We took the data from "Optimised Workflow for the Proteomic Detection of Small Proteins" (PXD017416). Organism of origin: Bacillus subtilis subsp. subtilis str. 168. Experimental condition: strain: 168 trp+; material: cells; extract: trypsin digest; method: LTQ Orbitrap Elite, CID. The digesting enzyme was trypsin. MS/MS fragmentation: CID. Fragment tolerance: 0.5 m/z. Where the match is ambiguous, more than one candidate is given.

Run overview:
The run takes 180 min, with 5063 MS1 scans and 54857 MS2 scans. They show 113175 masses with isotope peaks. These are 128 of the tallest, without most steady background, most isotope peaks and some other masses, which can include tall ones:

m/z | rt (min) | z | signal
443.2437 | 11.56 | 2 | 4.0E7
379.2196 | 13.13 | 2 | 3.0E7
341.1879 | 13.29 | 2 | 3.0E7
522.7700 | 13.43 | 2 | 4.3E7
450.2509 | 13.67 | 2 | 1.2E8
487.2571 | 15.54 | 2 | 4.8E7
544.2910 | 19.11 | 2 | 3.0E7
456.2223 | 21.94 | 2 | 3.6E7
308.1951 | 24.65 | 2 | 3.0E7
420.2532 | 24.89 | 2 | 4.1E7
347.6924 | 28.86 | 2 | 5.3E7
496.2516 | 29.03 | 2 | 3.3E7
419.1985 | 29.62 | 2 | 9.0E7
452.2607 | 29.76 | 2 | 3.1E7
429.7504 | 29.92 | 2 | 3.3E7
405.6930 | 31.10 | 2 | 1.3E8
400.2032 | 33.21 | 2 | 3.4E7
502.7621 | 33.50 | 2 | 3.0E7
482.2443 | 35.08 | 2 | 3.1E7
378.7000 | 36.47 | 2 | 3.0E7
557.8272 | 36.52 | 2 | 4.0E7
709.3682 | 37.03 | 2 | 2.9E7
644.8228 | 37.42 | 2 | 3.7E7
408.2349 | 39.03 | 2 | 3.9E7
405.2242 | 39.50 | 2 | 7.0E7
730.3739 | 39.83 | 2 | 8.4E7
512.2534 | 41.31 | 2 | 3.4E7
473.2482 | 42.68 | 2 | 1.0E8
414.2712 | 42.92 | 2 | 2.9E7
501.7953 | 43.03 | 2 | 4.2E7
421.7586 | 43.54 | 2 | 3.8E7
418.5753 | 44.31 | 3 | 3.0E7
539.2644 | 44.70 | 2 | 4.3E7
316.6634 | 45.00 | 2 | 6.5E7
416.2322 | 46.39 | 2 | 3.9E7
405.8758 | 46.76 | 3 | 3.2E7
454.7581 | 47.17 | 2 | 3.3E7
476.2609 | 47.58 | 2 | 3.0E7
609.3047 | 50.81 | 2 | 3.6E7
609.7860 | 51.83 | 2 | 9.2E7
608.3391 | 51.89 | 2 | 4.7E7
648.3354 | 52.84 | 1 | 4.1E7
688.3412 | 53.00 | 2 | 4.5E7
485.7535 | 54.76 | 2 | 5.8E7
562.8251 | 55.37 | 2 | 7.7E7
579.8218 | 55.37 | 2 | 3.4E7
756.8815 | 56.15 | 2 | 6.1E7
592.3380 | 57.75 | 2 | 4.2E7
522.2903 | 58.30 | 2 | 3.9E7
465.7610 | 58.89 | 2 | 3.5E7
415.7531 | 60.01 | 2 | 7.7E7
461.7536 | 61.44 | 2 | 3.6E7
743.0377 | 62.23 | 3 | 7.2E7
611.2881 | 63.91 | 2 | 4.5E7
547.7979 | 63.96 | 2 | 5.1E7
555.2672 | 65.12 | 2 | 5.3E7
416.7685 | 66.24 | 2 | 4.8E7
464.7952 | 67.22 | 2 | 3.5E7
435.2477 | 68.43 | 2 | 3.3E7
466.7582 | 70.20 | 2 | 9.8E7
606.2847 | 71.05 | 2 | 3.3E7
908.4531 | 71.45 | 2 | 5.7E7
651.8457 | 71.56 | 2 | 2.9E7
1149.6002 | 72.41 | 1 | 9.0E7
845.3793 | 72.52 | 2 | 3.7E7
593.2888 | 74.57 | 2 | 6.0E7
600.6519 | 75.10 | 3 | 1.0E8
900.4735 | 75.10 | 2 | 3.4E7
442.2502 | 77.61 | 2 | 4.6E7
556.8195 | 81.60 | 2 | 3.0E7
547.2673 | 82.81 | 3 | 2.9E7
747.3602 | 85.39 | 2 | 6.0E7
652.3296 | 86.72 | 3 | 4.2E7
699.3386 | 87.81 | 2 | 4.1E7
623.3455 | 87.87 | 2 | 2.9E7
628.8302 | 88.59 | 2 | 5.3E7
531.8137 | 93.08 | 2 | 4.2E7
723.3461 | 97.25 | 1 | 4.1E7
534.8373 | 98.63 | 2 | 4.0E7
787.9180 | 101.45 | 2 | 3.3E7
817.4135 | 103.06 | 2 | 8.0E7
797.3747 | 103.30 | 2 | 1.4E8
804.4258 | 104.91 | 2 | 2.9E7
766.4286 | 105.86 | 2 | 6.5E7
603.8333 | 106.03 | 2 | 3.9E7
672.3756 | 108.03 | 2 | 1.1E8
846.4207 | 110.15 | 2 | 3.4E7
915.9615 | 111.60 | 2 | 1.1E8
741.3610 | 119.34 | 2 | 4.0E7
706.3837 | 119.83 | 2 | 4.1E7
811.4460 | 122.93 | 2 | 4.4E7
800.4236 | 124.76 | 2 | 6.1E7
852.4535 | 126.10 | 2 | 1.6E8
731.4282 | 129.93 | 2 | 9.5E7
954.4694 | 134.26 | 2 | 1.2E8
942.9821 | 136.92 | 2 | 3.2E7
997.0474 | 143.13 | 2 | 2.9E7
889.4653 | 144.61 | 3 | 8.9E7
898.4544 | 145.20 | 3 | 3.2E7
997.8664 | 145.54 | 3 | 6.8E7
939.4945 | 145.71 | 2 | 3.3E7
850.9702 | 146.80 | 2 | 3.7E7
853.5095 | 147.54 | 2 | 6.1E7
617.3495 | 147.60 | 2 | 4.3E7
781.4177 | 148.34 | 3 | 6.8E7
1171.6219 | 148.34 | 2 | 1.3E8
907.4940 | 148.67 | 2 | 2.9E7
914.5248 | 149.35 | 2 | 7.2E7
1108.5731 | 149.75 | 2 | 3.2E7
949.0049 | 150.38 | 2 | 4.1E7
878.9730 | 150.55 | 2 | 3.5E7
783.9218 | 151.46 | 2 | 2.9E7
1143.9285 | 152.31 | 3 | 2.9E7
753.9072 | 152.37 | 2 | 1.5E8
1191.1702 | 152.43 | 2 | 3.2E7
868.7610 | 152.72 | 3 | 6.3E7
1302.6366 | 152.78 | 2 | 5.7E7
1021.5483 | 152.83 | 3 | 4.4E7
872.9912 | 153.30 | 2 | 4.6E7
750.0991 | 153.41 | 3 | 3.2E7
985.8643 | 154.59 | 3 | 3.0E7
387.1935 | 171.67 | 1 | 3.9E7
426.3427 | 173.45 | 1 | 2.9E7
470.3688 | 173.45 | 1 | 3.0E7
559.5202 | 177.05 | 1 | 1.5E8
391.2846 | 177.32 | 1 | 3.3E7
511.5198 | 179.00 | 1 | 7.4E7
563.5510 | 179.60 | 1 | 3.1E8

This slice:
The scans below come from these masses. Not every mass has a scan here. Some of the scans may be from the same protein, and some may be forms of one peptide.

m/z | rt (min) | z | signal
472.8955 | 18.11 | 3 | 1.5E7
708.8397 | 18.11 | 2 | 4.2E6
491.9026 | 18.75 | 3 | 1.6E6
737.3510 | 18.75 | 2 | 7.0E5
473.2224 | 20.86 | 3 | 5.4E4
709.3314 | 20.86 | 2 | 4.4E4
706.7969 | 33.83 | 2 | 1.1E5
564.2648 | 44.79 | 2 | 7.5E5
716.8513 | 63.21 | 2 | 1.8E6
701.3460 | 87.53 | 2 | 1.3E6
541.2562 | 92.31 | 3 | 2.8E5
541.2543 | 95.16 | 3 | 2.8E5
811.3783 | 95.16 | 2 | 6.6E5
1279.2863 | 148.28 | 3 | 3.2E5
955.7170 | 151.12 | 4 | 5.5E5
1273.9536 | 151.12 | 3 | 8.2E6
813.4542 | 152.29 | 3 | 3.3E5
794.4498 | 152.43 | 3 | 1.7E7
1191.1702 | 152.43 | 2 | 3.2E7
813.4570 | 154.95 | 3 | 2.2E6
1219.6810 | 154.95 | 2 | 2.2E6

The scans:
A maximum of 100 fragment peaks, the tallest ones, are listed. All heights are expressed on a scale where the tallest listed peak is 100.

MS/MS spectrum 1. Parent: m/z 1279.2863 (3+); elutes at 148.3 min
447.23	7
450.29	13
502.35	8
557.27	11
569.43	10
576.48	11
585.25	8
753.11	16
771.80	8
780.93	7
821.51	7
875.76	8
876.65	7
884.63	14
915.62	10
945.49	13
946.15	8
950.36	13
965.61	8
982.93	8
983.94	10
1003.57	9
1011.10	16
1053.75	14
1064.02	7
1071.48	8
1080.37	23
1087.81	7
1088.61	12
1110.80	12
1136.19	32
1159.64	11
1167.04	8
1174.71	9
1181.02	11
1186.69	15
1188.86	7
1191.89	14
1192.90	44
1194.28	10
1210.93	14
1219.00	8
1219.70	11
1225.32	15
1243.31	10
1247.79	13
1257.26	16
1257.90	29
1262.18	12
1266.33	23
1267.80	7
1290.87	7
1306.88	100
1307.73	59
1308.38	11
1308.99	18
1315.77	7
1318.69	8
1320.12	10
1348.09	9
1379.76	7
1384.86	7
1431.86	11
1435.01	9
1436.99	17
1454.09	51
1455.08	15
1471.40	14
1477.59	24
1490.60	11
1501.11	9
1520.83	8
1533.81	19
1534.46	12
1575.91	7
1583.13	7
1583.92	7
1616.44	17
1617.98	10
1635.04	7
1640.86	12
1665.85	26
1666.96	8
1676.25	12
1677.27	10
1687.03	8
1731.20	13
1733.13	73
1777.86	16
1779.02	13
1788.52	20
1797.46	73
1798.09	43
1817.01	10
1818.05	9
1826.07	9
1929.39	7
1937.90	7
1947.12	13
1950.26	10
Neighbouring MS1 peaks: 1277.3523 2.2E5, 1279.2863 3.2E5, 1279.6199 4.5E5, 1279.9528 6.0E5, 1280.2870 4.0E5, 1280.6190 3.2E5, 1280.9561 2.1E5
Peak labels:
557.27  y5
884.63  y8 +IDV
1306.88  y12
1454.09  y13 +F
1817.01  y16 +SM[Oxidation]E
1136.19  y20^2+
1192.90  y21^2+ +L
1080.37  b10
1777.86  b16
946.15  b17^2+ +L
1676.25  b30^2+
1307.73  y12 13C
1455.08  y13 13C
1779.02  b16 13C
1818.05  y16 13C
Plausible peptides: {"DTTTGDTLC[Carbamidomethyl]DEKDLVILESM[Oxidation]EFPEPVIDVAIEPK": 0.90}

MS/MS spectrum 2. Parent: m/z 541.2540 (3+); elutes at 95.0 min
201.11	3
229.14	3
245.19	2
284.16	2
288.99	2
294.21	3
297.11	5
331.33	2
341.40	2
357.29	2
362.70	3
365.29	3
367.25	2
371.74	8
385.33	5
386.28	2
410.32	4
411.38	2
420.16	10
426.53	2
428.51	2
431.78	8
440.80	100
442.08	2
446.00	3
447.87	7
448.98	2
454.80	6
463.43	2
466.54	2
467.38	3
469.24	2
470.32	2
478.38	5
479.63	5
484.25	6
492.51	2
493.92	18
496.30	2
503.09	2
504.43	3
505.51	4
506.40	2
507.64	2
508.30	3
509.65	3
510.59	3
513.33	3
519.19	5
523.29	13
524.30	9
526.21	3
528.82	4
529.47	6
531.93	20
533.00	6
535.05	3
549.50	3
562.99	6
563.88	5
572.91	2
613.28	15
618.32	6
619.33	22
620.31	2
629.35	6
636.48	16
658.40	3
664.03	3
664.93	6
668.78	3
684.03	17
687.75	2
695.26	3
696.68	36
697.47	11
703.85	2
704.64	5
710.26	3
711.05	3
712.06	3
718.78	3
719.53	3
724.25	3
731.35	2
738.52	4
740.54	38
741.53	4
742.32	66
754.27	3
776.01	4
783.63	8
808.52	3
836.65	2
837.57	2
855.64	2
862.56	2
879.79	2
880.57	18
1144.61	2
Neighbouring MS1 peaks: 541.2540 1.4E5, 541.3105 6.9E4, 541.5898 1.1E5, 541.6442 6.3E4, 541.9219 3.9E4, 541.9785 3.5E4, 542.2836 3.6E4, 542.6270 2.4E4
Peak labels:
294.21  y2 +FK
365.29  y3 +A
478.38  y4 +L
549.50  y5 +A
636.48  y6 +S
783.63  y7 +F
880.57  y8 +P
440.80  y8^2+
484.25  b4
613.28  b5 +E
742.32  b6 +E
420.16  b7^2+ +P
493.92  b8^2+ +F
1144.61  b10 +SA
629.35  b11^2+ +L
431.78  y8-18^2+
Plausible peptides: {"[Carbamidomethyl]-HSSDEEPFSALAFK": 0.65, "H[Carbamidomethyl]SSDEEPFSALAFK": 0.05}
Too few site-determining ions to place the modification firmly.

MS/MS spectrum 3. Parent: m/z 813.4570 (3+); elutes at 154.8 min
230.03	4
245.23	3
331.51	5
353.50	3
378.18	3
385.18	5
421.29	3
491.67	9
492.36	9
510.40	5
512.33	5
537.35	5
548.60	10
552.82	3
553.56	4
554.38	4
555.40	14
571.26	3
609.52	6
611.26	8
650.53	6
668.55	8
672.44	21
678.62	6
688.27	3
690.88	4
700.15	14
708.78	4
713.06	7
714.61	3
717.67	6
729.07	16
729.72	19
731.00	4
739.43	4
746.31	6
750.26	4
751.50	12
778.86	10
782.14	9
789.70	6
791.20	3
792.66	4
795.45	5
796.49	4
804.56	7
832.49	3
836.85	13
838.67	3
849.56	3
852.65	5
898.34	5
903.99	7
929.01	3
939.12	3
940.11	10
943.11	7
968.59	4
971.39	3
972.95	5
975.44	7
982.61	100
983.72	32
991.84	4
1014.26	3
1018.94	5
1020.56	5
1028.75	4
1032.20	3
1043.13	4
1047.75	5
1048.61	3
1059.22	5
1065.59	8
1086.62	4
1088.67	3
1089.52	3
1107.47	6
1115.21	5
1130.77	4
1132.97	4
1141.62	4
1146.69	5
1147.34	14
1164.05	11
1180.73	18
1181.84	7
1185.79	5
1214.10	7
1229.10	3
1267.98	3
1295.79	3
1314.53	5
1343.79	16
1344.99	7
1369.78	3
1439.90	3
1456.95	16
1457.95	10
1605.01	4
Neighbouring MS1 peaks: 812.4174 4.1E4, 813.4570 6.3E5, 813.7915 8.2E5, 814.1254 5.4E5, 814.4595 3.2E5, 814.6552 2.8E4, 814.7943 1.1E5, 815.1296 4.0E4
Peak labels:
982.61  y10
491.67  y10^2+
548.60  y11^2+ +L
943.11  y18^2+
1065.59  b10
1180.73  b11 +D
1343.79  b12 +Y
672.44  b12^2+
1456.95  b13 +L
729.07  b13^2+
537.35  b5-17
1047.75  b10-18
983.72  y10 13C
1181.84  b11 13C
1344.99  b12 13C
1457.95  b13 13C
Plausible peptides: {"[Carbamidomethyl]-GVQLVLDAVLDYLPAPTDVAAIK": 0.25}

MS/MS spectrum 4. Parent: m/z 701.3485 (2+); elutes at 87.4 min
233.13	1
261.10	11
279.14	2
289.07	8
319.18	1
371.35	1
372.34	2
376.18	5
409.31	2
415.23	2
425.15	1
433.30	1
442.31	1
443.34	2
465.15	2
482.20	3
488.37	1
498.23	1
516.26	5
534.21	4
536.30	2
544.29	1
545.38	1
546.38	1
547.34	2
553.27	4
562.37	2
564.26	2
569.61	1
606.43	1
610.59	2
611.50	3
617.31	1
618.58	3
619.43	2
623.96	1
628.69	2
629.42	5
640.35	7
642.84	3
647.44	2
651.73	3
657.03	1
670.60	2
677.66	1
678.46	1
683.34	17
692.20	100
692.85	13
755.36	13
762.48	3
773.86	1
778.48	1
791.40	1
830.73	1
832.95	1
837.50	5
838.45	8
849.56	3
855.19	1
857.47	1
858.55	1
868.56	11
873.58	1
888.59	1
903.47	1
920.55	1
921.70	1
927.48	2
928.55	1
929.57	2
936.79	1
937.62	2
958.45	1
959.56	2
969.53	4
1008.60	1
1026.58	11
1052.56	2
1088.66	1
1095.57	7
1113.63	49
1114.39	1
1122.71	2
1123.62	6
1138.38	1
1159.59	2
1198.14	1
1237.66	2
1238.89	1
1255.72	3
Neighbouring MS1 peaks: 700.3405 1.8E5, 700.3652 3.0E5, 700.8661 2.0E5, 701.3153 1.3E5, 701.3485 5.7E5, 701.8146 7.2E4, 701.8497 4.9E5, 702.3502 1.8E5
Peak labels:
409.31  y3 +YVK
553.27  y5 +GS
640.35  y6 +S
755.36  y7 +D
868.56  y8 +L
969.53  y9 +T
1026.58  y10 +G
1113.63  y11 +S
289.07  b2 +[Delta:H(2)C(2)]-VY
376.18  b3 +S
534.21  b5 +GT
647.44  b6 +L
762.48  b7 +D
849.56  b8 +S
1255.72  b12
1095.57  y11-18
415.23  b4-18
516.26  b5-18
629.42  b6-18
261.10  a2
692.20  prec-18^2+
Plausible peptides: {"[Delta:H(2)C(2)]-VYSGTLDSGSYVK": 0.55}

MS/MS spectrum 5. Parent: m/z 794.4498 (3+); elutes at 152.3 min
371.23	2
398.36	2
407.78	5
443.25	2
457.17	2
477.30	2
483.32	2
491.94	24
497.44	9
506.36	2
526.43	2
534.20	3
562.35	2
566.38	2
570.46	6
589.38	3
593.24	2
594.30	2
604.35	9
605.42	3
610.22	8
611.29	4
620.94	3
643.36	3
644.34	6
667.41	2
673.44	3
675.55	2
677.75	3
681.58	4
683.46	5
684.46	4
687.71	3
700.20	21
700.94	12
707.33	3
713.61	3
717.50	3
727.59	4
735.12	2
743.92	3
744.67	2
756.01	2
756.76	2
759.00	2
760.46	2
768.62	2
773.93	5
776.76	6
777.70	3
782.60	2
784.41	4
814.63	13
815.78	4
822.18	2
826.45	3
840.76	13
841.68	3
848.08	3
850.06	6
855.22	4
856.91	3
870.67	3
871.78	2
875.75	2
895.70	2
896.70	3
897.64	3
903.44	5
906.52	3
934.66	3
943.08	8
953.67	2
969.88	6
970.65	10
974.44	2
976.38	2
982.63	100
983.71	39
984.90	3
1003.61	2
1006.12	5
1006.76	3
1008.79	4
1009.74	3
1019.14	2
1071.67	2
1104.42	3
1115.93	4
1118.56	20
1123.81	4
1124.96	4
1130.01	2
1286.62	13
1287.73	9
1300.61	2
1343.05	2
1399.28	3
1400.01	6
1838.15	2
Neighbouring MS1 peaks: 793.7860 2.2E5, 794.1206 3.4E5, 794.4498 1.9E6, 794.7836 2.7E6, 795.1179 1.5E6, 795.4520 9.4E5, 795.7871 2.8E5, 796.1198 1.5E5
Peak labels:
717.50  y7
814.63  y8 +P
982.63  y10 +PA
491.94  y10^2+
687.71  y13^2+ +DYL
943.08  y18^2+
398.36  b4
497.44  b5 +V
895.70  b9
1008.79  b10 +L
1123.81  b11 +D
1286.62  b12 +Y
1400.01  b13 +L
1118.56  b22^2+
815.78  y8 13C
983.71  y10 13C
1287.73  b12 13C
Plausible peptides: {"GVQLVLDAVLDYLPAPTDVAAIK": 0.99}

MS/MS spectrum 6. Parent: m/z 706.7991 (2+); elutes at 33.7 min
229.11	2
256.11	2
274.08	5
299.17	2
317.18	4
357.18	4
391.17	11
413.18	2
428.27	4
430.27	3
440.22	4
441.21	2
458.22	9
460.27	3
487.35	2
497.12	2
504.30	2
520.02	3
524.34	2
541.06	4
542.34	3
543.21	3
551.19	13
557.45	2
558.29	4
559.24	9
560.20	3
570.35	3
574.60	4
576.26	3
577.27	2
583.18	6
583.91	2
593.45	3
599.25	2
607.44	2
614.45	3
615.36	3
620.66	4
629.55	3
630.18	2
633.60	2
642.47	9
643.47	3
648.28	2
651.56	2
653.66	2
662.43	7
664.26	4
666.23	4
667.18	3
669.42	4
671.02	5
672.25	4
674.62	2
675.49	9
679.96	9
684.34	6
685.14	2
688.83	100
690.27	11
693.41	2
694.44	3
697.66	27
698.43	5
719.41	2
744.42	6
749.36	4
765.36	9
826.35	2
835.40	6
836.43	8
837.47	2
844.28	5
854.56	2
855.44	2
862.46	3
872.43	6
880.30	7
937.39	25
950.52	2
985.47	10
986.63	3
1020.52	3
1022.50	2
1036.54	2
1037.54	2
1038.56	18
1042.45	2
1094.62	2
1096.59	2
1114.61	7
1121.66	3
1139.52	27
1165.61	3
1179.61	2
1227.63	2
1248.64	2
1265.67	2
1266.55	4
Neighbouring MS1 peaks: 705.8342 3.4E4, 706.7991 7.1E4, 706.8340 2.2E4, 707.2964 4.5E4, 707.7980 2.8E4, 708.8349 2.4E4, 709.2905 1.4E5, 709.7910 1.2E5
Peak labels:
391.17  y3 +DEK
551.19  y4 +C[Carbamidomethyl]
664.26  y5 +L
765.36  y6 +T
880.30  y7 +D
937.39  y8 +G
1038.56  y9 +T
1139.52  y10 +T
274.08  b2 +[Carbamidomethyl]-DT
648.28  b6
749.36  b7 +T
1022.50  b9 +LC[Carbamidomethyl]
1266.55  b11 +DE
1020.52  y9-18
256.11  b2-18
357.18  b3-18
458.22  b4-18
630.18  b6-18
844.28  b8-18
697.66  prec-18^2+
Plausible peptides: {"[Carbamidomethyl]-DTTTGDTLC[Carbamidomethyl]DEK": 0.70, "D[Carbamidomethyl]TTTGDTLC[Carbamidomethyl]DEK": 0.15}
Too few site-determining ions to place the modification firmly.

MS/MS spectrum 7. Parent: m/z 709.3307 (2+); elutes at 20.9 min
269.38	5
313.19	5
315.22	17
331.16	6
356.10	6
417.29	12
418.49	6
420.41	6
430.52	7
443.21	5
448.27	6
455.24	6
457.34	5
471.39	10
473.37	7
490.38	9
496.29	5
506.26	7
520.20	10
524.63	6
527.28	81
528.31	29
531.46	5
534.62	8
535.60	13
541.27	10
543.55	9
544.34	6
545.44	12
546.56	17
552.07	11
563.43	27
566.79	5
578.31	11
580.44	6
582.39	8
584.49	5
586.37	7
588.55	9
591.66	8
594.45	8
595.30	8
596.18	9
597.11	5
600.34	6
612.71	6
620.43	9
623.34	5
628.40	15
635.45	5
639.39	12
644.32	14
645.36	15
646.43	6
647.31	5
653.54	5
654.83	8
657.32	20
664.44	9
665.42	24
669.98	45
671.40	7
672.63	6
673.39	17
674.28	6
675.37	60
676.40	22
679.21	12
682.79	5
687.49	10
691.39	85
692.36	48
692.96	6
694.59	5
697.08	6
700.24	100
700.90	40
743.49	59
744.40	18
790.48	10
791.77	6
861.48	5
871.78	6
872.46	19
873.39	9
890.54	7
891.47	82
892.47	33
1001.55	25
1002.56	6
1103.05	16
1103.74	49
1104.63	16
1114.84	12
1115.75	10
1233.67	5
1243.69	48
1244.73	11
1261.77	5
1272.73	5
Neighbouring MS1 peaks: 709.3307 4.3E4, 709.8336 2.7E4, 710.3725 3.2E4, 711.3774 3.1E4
Peak labels:
417.29  y3 +IER
546.56  y4 +E
675.37  y5 +E
790.48  y6 +N[Deamidated]
891.47  y7 +T
1103.74  y9 +PD
315.22  b3 +GTR
527.28  b5 +PD
628.40  b6 +T
743.49  b7 +N[Deamidated]
872.46  b8 +E
1001.55  b9 +E
1243.69  b11 +IE
657.32  y5-18
700.24  prec-18^2+
528.31  b5 13C
676.40  y5 13C
744.40  b7 13C
873.39  b8 13C
892.47  y7 13C
1002.56  b9 13C
1104.63  y9 13C
1244.73  b11 13C
Plausible peptides: {"GTRPDTN[Deamidated]EEIER": 0.99}

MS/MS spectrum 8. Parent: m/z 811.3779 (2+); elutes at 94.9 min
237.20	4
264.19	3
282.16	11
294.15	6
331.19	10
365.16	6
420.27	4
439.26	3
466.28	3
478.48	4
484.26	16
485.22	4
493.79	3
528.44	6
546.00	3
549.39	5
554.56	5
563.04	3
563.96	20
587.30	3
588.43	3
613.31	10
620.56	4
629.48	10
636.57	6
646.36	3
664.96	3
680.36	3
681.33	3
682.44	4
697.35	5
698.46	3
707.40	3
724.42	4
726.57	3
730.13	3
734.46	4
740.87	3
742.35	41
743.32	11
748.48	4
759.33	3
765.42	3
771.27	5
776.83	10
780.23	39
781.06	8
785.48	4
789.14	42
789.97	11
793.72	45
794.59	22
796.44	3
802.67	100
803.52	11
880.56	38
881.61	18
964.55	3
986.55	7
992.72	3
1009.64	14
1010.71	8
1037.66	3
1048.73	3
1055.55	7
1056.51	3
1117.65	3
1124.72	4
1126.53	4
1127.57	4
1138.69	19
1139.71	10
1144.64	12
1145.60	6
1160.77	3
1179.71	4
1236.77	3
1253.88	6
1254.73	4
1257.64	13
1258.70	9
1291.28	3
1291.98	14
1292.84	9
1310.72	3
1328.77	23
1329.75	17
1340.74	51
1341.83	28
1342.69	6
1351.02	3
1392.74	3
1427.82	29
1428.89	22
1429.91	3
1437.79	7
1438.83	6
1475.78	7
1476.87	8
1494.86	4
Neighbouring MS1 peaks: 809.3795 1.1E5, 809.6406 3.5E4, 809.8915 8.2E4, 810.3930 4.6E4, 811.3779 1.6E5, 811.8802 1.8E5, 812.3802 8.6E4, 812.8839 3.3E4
Peak labels:
294.15  y2 +FK
478.48  y4 +LA
549.39  y5 +A
636.57  y6 +S
880.56  y8 +PF
1009.64  y9 +E
1138.69  y10 +E
1340.74  y12 +SD
1427.82  y13 +S
282.16  b2 +[Carbamidomethyl]-HS
484.26  b4 +SD
613.31  b5 +E
742.35  b6 +E
986.55  b8 +PF
1144.64  b10 +SA
1257.64  b11 +L
629.48  b11^2+
1328.77  b12 +A
1475.78  b13 +F
264.19  b2-18
466.28  b4-18
724.42  b6-18
1055.55  b9-18
1126.53  b10-18
1310.72  b12-18
802.67  prec-18^2+
485.22  b4 13C
743.32  b6 13C
881.61  y8 13C
1010.71  y9 13C
1056.51  b9-18 13C
1139.71  y10 13C
1145.60  b10 13C
1258.70  b11 13C
1329.75  b12 13C
1341.83  y12 13C
1428.89  y13 13C
Plausible peptides: {"[Carbamidomethyl]-HSSDEEPFSALAFK": 0.45, "H[Carbamidomethyl]SSDEEPFSALAFK": 0.30}
Too few site-determining ions to place the modification firmly.

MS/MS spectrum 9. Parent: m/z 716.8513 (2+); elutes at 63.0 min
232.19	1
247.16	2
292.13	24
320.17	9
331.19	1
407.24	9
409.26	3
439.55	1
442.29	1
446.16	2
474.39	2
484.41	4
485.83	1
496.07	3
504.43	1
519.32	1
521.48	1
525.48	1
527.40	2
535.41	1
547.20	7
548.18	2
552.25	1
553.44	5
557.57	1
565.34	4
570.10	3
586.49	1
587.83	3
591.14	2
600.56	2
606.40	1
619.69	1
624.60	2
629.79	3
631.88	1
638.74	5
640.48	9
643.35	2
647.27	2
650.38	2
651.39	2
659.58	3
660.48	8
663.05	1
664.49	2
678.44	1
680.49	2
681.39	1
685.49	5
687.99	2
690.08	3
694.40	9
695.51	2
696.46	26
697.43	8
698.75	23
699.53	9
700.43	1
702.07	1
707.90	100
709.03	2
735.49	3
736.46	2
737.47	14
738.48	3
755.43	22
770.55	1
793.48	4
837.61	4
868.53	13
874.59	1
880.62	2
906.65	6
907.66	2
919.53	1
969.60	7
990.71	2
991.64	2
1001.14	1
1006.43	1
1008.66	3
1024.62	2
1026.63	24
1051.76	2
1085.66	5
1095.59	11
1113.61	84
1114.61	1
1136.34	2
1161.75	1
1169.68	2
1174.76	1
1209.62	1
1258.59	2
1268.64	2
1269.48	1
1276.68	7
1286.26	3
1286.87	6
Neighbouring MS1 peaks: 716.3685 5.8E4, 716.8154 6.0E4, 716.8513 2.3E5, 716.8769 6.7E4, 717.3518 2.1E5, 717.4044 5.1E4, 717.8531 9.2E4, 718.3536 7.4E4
Peak labels:
409.26  y3 +YVK
553.44  y5 +GS
640.48  y6 +S
755.43  y7 +D
868.53  y8 +L
969.60  y9 +T
1026.63  y10 +G
1113.61  y11 +S
1276.68  y12 +Y
320.17  b2 +[Carbamidomethyl]-VY
407.24  b3 +S
565.34  b5 +GT
793.48  b7 +LD
880.62  b8 +S
1024.62  b10 +GS
737.47  y7-18
1008.66  y10-18
1095.59  y11-18
446.16  b4-18
547.20  b5-18
660.48  b6-18
1169.68  b11-18
292.13  a2
707.90  prec-18^2+
548.18  b5-18 13C
1114.61  y11 13C
Plausible peptides: {"[Carbamidomethyl]-VYSGTLDSGSYVK": 0.80}

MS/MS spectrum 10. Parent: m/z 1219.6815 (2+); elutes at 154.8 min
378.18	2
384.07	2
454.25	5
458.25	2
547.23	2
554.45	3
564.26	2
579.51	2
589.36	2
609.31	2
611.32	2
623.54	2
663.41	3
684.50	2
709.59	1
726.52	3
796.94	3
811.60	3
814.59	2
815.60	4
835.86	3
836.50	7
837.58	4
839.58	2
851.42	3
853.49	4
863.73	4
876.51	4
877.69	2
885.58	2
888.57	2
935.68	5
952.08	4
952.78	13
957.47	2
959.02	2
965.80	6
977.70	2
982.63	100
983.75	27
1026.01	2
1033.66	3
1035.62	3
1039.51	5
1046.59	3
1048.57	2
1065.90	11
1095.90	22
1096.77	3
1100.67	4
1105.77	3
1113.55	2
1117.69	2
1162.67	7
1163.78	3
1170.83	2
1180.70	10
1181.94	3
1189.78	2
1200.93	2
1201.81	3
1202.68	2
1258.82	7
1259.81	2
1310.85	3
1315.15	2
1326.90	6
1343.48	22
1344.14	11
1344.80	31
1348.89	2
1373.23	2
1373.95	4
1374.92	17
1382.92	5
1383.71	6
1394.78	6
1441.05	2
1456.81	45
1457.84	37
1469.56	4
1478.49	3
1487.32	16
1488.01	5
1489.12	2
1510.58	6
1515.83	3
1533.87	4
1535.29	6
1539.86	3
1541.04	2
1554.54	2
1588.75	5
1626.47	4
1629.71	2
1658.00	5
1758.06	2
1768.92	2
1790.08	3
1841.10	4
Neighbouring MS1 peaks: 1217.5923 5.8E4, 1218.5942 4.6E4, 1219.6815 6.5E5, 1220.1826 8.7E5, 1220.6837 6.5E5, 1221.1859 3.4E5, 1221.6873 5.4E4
Against scan 5, this peptide measures about 57.02 Da heavier. The peaks in common include that scan's y8 and y10. Moved by the same mass: that scan's b5 to 554.45, b9 to 952.78, b10 to 1065.90, b11 to 1180.70, b12 to 1343.48.
Peak labels:
814.59  y8
885.58  y9 +A
982.63  y10 +P
1095.90  y11 +L
1258.82  y12 +Y
1373.95  y13 +D
554.45  b5
853.49  b8 +LDA
952.78  b9 +V
1065.90  b10 +L
1180.70  b11 +D
1343.48  b12 +Y
1456.81  b13 +L
836.50  b8-17
935.68  b9-17
1048.57  b10-17
1326.90  b12-17
837.58  b8-17 13C
983.75  y10 13C
1096.77  y11 13C
1259.81  y12 13C
1457.84  b13 13C
Plausible peptides: {"[Carbamidomethyl]-GVQLVLDAVLDYLPAPTDVAAIK": 0.75}

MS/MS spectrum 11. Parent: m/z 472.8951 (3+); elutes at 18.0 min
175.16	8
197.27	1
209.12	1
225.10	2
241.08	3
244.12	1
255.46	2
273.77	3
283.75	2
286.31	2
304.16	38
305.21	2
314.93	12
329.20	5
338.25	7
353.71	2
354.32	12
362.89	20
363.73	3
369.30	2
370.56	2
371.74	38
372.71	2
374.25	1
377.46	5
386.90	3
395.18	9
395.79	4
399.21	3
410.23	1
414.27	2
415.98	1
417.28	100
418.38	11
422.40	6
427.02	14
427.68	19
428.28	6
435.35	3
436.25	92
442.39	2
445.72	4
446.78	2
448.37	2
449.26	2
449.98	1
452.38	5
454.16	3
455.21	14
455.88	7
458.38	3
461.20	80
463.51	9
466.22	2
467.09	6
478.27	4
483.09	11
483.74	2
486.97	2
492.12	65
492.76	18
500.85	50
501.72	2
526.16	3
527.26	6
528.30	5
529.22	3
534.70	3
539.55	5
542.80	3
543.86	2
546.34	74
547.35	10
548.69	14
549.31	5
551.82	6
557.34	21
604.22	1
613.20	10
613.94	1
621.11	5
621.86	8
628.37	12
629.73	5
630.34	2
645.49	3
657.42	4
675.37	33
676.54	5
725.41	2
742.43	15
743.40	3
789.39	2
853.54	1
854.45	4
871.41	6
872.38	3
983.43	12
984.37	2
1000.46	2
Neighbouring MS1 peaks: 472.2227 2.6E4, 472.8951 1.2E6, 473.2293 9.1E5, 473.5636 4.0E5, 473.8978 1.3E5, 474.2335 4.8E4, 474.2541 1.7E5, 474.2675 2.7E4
Against scan 7, the neutral mass is about 0.98 Da lighter. Shared peaks include scan 7's b5, b6, y3, y4 and y5.
Peak labels:
175.16  y1 +R
304.16  y2 +E
417.28  y3 +I
546.34  y4 +E
675.37  y5 +E
338.25  y5^2+
789.39  y6 +N
445.72  y7^2+ +T
551.82  y9^2+ +PD
527.26  b5
628.37  b6 +T
314.93  b6^2+
742.43  b7 +N
371.74  b7^2+
871.41  b8 +E
436.25  b8^2+
1000.46  b9 +E
500.85  b9^2+
557.34  b10^2+ +I
621.86  b11^2+ +E
657.42  y5-18
362.89  b7-18^2+
854.45  b8-17
983.43  b9-17
395.18  y6^2+ or b4-17
427.68  b8-17^2+ or b8-18^2+
418.38  y3 13C
547.35  y4 13C
676.54  y5 13C
743.40  b7 13C
872.38  b8 13C
984.37  b9-17 13C
Plausible peptides: {"GTRPDTNEEIER": 0.99}

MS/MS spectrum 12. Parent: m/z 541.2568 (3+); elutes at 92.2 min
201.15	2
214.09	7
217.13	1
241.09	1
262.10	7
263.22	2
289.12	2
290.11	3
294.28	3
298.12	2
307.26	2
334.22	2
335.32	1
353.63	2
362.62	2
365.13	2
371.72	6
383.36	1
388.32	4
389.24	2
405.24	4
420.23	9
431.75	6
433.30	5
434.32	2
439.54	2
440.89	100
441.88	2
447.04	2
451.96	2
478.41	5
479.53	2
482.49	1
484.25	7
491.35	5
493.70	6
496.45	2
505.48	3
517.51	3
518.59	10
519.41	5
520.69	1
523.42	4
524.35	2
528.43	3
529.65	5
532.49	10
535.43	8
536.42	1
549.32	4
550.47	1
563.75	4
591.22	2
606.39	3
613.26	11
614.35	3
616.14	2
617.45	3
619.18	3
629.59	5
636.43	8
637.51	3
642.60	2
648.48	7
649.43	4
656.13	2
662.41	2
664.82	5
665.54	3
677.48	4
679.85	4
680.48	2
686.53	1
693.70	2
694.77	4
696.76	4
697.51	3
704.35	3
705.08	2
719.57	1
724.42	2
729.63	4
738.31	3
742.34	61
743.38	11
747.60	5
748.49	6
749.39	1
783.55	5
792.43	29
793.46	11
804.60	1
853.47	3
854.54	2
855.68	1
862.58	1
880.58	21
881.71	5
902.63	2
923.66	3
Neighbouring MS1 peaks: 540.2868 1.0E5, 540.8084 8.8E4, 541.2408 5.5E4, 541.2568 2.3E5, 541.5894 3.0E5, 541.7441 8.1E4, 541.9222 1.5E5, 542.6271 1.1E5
Peak labels:
294.28  y2 +FK
478.41  y4 +LA
549.32  y5 +A
636.43  y6 +S
783.55  y7 +F
880.58  y8 +P
440.89  y8^2+
484.25  b4
613.26  b5 +E
742.34  b6 +E
420.23  b7^2+ +P
664.82  b12^2+
550.47  y5 13C
614.35  b5 13C
637.51  y6 13C
743.38  b6 13C
881.71  y8 13C
Plausible peptides: {"[Carbamidomethyl]-HSSDEEPFSALAFK": 0.60, "H[Carbamidomethyl]SSDEEPFSALAFK": 0.10}
Too few site-determining ions to place the modification firmly.

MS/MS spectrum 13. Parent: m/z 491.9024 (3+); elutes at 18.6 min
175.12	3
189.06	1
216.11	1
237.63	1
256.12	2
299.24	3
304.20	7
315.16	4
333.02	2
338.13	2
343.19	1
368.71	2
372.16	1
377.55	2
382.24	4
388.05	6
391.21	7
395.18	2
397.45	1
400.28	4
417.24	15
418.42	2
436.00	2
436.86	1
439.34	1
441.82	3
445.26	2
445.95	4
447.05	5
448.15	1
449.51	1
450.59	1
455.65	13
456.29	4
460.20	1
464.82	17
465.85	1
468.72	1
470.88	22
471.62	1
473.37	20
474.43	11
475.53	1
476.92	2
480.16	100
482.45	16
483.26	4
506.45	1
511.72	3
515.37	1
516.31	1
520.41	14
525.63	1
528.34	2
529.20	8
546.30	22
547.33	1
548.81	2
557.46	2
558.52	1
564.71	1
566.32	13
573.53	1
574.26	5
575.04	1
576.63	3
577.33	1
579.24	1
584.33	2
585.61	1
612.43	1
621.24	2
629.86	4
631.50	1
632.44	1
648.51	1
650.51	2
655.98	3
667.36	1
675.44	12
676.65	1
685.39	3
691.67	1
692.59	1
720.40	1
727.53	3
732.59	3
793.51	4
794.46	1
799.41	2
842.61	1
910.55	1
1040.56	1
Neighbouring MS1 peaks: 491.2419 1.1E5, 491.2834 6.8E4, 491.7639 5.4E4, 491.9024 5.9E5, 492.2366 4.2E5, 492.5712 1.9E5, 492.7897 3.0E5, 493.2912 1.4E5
Compared with scan 11, this peptide measures about 57.02 Da heavier. Shared peaks include scan 11's y1, y2, y3, y4, y5 and y7^2+. Moved by the same mass, divided by the ion's charge: that scan's b5 to 584.33, b6 to 685.39, b8^2+ to 464.82.
Peak labels:
175.12  y1 +R
304.20  y2 +E
417.24  y3 +I
546.30  y4 +E
675.44  y5 +E
395.18  y6^2+ +N
445.95  y7^2+ +T
629.86  y10^2+ +RPD
584.33  b5
685.39  b6 +T
464.82  b8^2+ +NE
528.34  y4-18
566.32  b5-18
455.65  b8-18^2+
520.41  b9-18^2+
529.20  b9^2+ or y4-17
418.42  y3 13C
547.33  y4 13C
Plausible peptides: {"[Carbamidomethyl]-GTRPDTNEEIER": 0.70}

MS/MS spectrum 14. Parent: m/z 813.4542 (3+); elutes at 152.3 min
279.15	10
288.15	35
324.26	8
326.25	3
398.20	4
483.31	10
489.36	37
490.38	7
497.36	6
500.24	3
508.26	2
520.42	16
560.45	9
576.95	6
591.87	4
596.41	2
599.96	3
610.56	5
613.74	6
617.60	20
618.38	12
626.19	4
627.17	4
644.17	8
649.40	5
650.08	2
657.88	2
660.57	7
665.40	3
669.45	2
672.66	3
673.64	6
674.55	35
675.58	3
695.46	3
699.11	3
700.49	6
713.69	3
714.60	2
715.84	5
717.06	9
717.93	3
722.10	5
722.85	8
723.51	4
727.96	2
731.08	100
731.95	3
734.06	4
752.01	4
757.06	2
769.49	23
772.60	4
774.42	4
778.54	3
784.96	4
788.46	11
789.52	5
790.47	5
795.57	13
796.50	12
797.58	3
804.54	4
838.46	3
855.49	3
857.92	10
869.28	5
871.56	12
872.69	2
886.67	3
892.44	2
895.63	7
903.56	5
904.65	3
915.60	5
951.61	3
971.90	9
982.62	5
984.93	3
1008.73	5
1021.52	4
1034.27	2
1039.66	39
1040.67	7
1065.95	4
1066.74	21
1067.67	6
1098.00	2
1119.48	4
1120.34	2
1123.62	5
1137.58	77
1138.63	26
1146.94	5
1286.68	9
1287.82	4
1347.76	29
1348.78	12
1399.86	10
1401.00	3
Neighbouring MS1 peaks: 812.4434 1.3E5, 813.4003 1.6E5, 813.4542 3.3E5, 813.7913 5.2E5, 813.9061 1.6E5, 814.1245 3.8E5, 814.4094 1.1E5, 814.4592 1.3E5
Compared with scan 5, the neutral mass is about 57.01 Da heavier. Recurring here: scan 5's b5, b9, b10, b11, b12 and b13. Shifted by that mass, divided by the ion's charge: that scan's y7 to 774.42, y8 to 871.56, y10 to 1039.66, y10^2+ to 520.42, y18^2+ to 971.90.
Peak labels:
774.42  y7
871.56  y8 +P
1039.66  y10 +PA
520.42  y10^2+
576.95  y11^2+ +L
772.60  y14^2+ +LDY
857.92  y16^2+ +AV
971.90  y18^2+ +LD
497.36  b5
610.56  b6 +L
895.63  b9 +DAV
1008.73  b10 +L
1123.62  b11 +D
1286.68  b12 +Y
644.17  b12^2+
1399.86  b13 +L
700.49  b13^2+
483.31  y5-18
778.54  b8-18
1137.58  b22-18^2+
872.69  y8 13C
1040.67  y10 13C
1287.82  b12 13C
1401.00  b13 13C
Plausible peptides: {"GVQLVLDAVLDYLPAPTD[Carbamidomethyl]VAAIK": 0.65}

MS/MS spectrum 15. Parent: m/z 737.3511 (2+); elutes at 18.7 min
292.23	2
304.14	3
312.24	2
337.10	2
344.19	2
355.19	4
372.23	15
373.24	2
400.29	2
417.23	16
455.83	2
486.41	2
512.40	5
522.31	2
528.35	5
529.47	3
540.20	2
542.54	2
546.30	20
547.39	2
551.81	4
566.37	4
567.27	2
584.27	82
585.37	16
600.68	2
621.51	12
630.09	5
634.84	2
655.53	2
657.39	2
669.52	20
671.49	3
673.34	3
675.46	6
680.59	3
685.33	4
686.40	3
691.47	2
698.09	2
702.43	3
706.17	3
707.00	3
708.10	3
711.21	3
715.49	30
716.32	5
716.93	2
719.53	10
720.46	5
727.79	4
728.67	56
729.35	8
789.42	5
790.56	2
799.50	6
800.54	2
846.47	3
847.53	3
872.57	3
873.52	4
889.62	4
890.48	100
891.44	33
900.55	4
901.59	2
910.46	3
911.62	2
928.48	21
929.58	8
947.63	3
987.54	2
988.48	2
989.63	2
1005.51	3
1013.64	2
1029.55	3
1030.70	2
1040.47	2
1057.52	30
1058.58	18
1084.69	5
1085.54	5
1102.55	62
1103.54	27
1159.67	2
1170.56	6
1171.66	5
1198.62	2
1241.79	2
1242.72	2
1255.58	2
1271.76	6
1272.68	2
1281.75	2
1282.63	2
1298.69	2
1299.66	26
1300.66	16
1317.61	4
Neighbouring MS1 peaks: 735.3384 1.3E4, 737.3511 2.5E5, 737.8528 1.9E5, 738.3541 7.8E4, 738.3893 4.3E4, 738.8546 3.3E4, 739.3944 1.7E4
Compared with scan 11, this peptide measures about 57.02 Da heavier. The peaks in common include that scan's y2, y3, y4, y5, y6 and y9^2+. Shifted by that mass: scan 11's b5 to 584.27, b6 to 685.33, b7 to 799.50, b8 to 928.48, b9 to 1057.52.
Peak labels:
304.14  y2 +ER
417.23  y3 +I
546.30  y4 +E
675.46  y5 +E
789.42  y6 +N
890.48  y7 +T
1005.51  y8 +D
1102.55  y9 +P
551.81  y9^2+
372.23  b3 +[Carbamidomethyl]-GTR
584.27  b5 +PD
685.33  b6 +T
799.50  b7 +N
928.48  b8 +E
1057.52  b9 +E
1170.56  b10 +I
1299.66  b11 +E
528.35  y4-18
873.52  y7-17
987.54  y8-18
988.48  y8-17
355.19  b3-17
566.37  b5-18
910.46  b8-18
1282.63  b11-17
344.19  a3
1029.55  a9
728.67  prec-18^2+
373.24  b3 13C
547.39  y4 13C
585.37  b5 13C
790.56  y6 13C
800.54  b7 13C
891.44  y7 13C
911.62  b8-18 13C
929.58  b8 13C
989.63  y8-17 13C
1058.58  b9 13C
1103.54  y9 13C
1171.66  b10 13C
1300.66  b11 13C
Plausible peptides: {"[Carbamidomethyl]-GTRPDTNEEIER": 0.90}

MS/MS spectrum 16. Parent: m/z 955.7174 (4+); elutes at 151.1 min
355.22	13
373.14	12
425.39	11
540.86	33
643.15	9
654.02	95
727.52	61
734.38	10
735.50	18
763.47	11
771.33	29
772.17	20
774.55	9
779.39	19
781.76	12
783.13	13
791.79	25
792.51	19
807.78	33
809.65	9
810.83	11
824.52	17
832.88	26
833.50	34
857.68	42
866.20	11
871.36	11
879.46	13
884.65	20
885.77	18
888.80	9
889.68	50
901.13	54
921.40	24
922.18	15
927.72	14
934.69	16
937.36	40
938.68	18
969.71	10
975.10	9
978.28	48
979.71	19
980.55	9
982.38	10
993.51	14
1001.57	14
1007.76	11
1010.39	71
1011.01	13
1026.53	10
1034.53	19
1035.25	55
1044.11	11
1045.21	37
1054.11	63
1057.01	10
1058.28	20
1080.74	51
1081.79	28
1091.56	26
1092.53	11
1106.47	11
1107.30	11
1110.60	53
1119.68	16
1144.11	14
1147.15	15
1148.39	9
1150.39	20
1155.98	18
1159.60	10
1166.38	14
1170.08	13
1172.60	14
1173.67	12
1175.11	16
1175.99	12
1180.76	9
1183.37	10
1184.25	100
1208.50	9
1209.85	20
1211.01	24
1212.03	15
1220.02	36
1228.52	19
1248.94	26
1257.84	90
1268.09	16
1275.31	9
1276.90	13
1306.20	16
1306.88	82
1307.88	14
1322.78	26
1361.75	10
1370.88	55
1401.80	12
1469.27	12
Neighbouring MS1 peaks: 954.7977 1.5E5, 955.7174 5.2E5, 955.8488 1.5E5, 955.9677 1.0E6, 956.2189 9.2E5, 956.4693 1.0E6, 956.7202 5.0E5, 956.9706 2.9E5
Peak labels:
373.14  y3 +EPK
771.33  y7
884.65  y8 +I
1080.74  y10 +PV
1209.85  y11 +E
1306.88  y12 +P
654.02  y12^2+
857.68  y15^2+ +MEF
901.13  y16^2+ +S
889.68  b16^2+
1010.39  b18^2+ +LE
1054.11  b19^2+ +S
1184.25  b21^2+ +ME
1257.84  b22^2+ +F
1045.21  b19-18^2+
1110.60  b20-18^2+
540.86  y10^2+ or b10^2+
1306.20  b23^2+ or y23^2+
1370.88  b24^2+ or y24^2+
1081.79  y10 13C
1307.88  y12 13C
Plausible peptides: {"DTTTGDTLC[Carbamidomethyl]DEKDLVILESMEFPEPVIDVAIEPK": 0.90}

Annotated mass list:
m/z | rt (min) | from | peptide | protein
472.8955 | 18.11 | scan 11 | GTRPDTNEEIER | fusA
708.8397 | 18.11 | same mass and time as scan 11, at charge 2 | GTRPDTNEEIER | fusA
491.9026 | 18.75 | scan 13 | [Carbamidomethyl]-GTRPDTNEEIER (uncertain) | fusA, if the peptide is right
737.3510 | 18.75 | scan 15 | [Carbamidomethyl]-GTRPDTNEEIER | fusA
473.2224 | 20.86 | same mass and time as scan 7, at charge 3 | GTRPDTN[Deamidated]EEIER | fusA
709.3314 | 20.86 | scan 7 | GTRPDTN[Deamidated]EEIER | fusA
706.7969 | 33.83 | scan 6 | [Carbamidomethyl]-DTTTGDTLC[Carbamidomethyl]DEK (site uncertain) | fusA
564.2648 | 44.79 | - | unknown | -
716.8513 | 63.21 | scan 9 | [Carbamidomethyl]-VYSGTLDSGSYVK (uncertain) | fusA, if the peptide is right
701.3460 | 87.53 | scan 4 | [Delta:H(2)C(2)]-VYSGTLDSGSYVK (uncertain) | fusA, if the peptide is right
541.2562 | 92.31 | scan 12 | [Carbamidomethyl]-HSSDEEPFSALAFK (uncertain) | fusA, if the peptide is right
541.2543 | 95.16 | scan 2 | [Carbamidomethyl]-HSSDEEPFSALAFK (uncertain) | fusA, if the peptide is right
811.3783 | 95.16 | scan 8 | [Carbamidomethyl]-HSSDEEPFSALAFK (only a guess) | fusA, if the peptide is right
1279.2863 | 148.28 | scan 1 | DTTTGDTLC[Carbamidomethyl]DEKDLVILESM[Oxidation]EFPEPVIDVAIEPK | fusA
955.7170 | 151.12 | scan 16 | DTTTGDTLC[Carbamidomethyl]DEKDLVILESMEFPEPVIDVAIEPK | fusA
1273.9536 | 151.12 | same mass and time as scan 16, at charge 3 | DTTTGDTLC[Carbamidomethyl]DEKDLVILESMEFPEPVIDVAIEPK | fusA
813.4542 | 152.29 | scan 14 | GVQLVLDAVLDYLPAPTD[Carbamidomethyl]VAAIK (uncertain) | fusA, if the peptide is right
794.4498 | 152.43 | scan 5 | GVQLVLDAVLDYLPAPTDVAAIK | fusA
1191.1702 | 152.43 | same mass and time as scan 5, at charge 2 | GVQLVLDAVLDYLPAPTDVAAIK | fusA
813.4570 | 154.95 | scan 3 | [Carbamidomethyl]-GVQLVLDAVLDYLPAPTDVAAIK (only a guess) | fusA, if the peptide is right
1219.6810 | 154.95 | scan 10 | [Carbamidomethyl]-GVQLVLDAVLDYLPAPTDVAAIK (uncertain) | fusA, if the peptide is right

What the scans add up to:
- Scans 1, 5, 6, 7, 11, 15 and 16: 4 peptides of Elongation factor G (fusA, P80868). These scans cover residues 266-300 and 381-414 of its 692 residues. Scans 2, 3, 4, 8, 9, 10, 12, 13 and 14 may belong here too.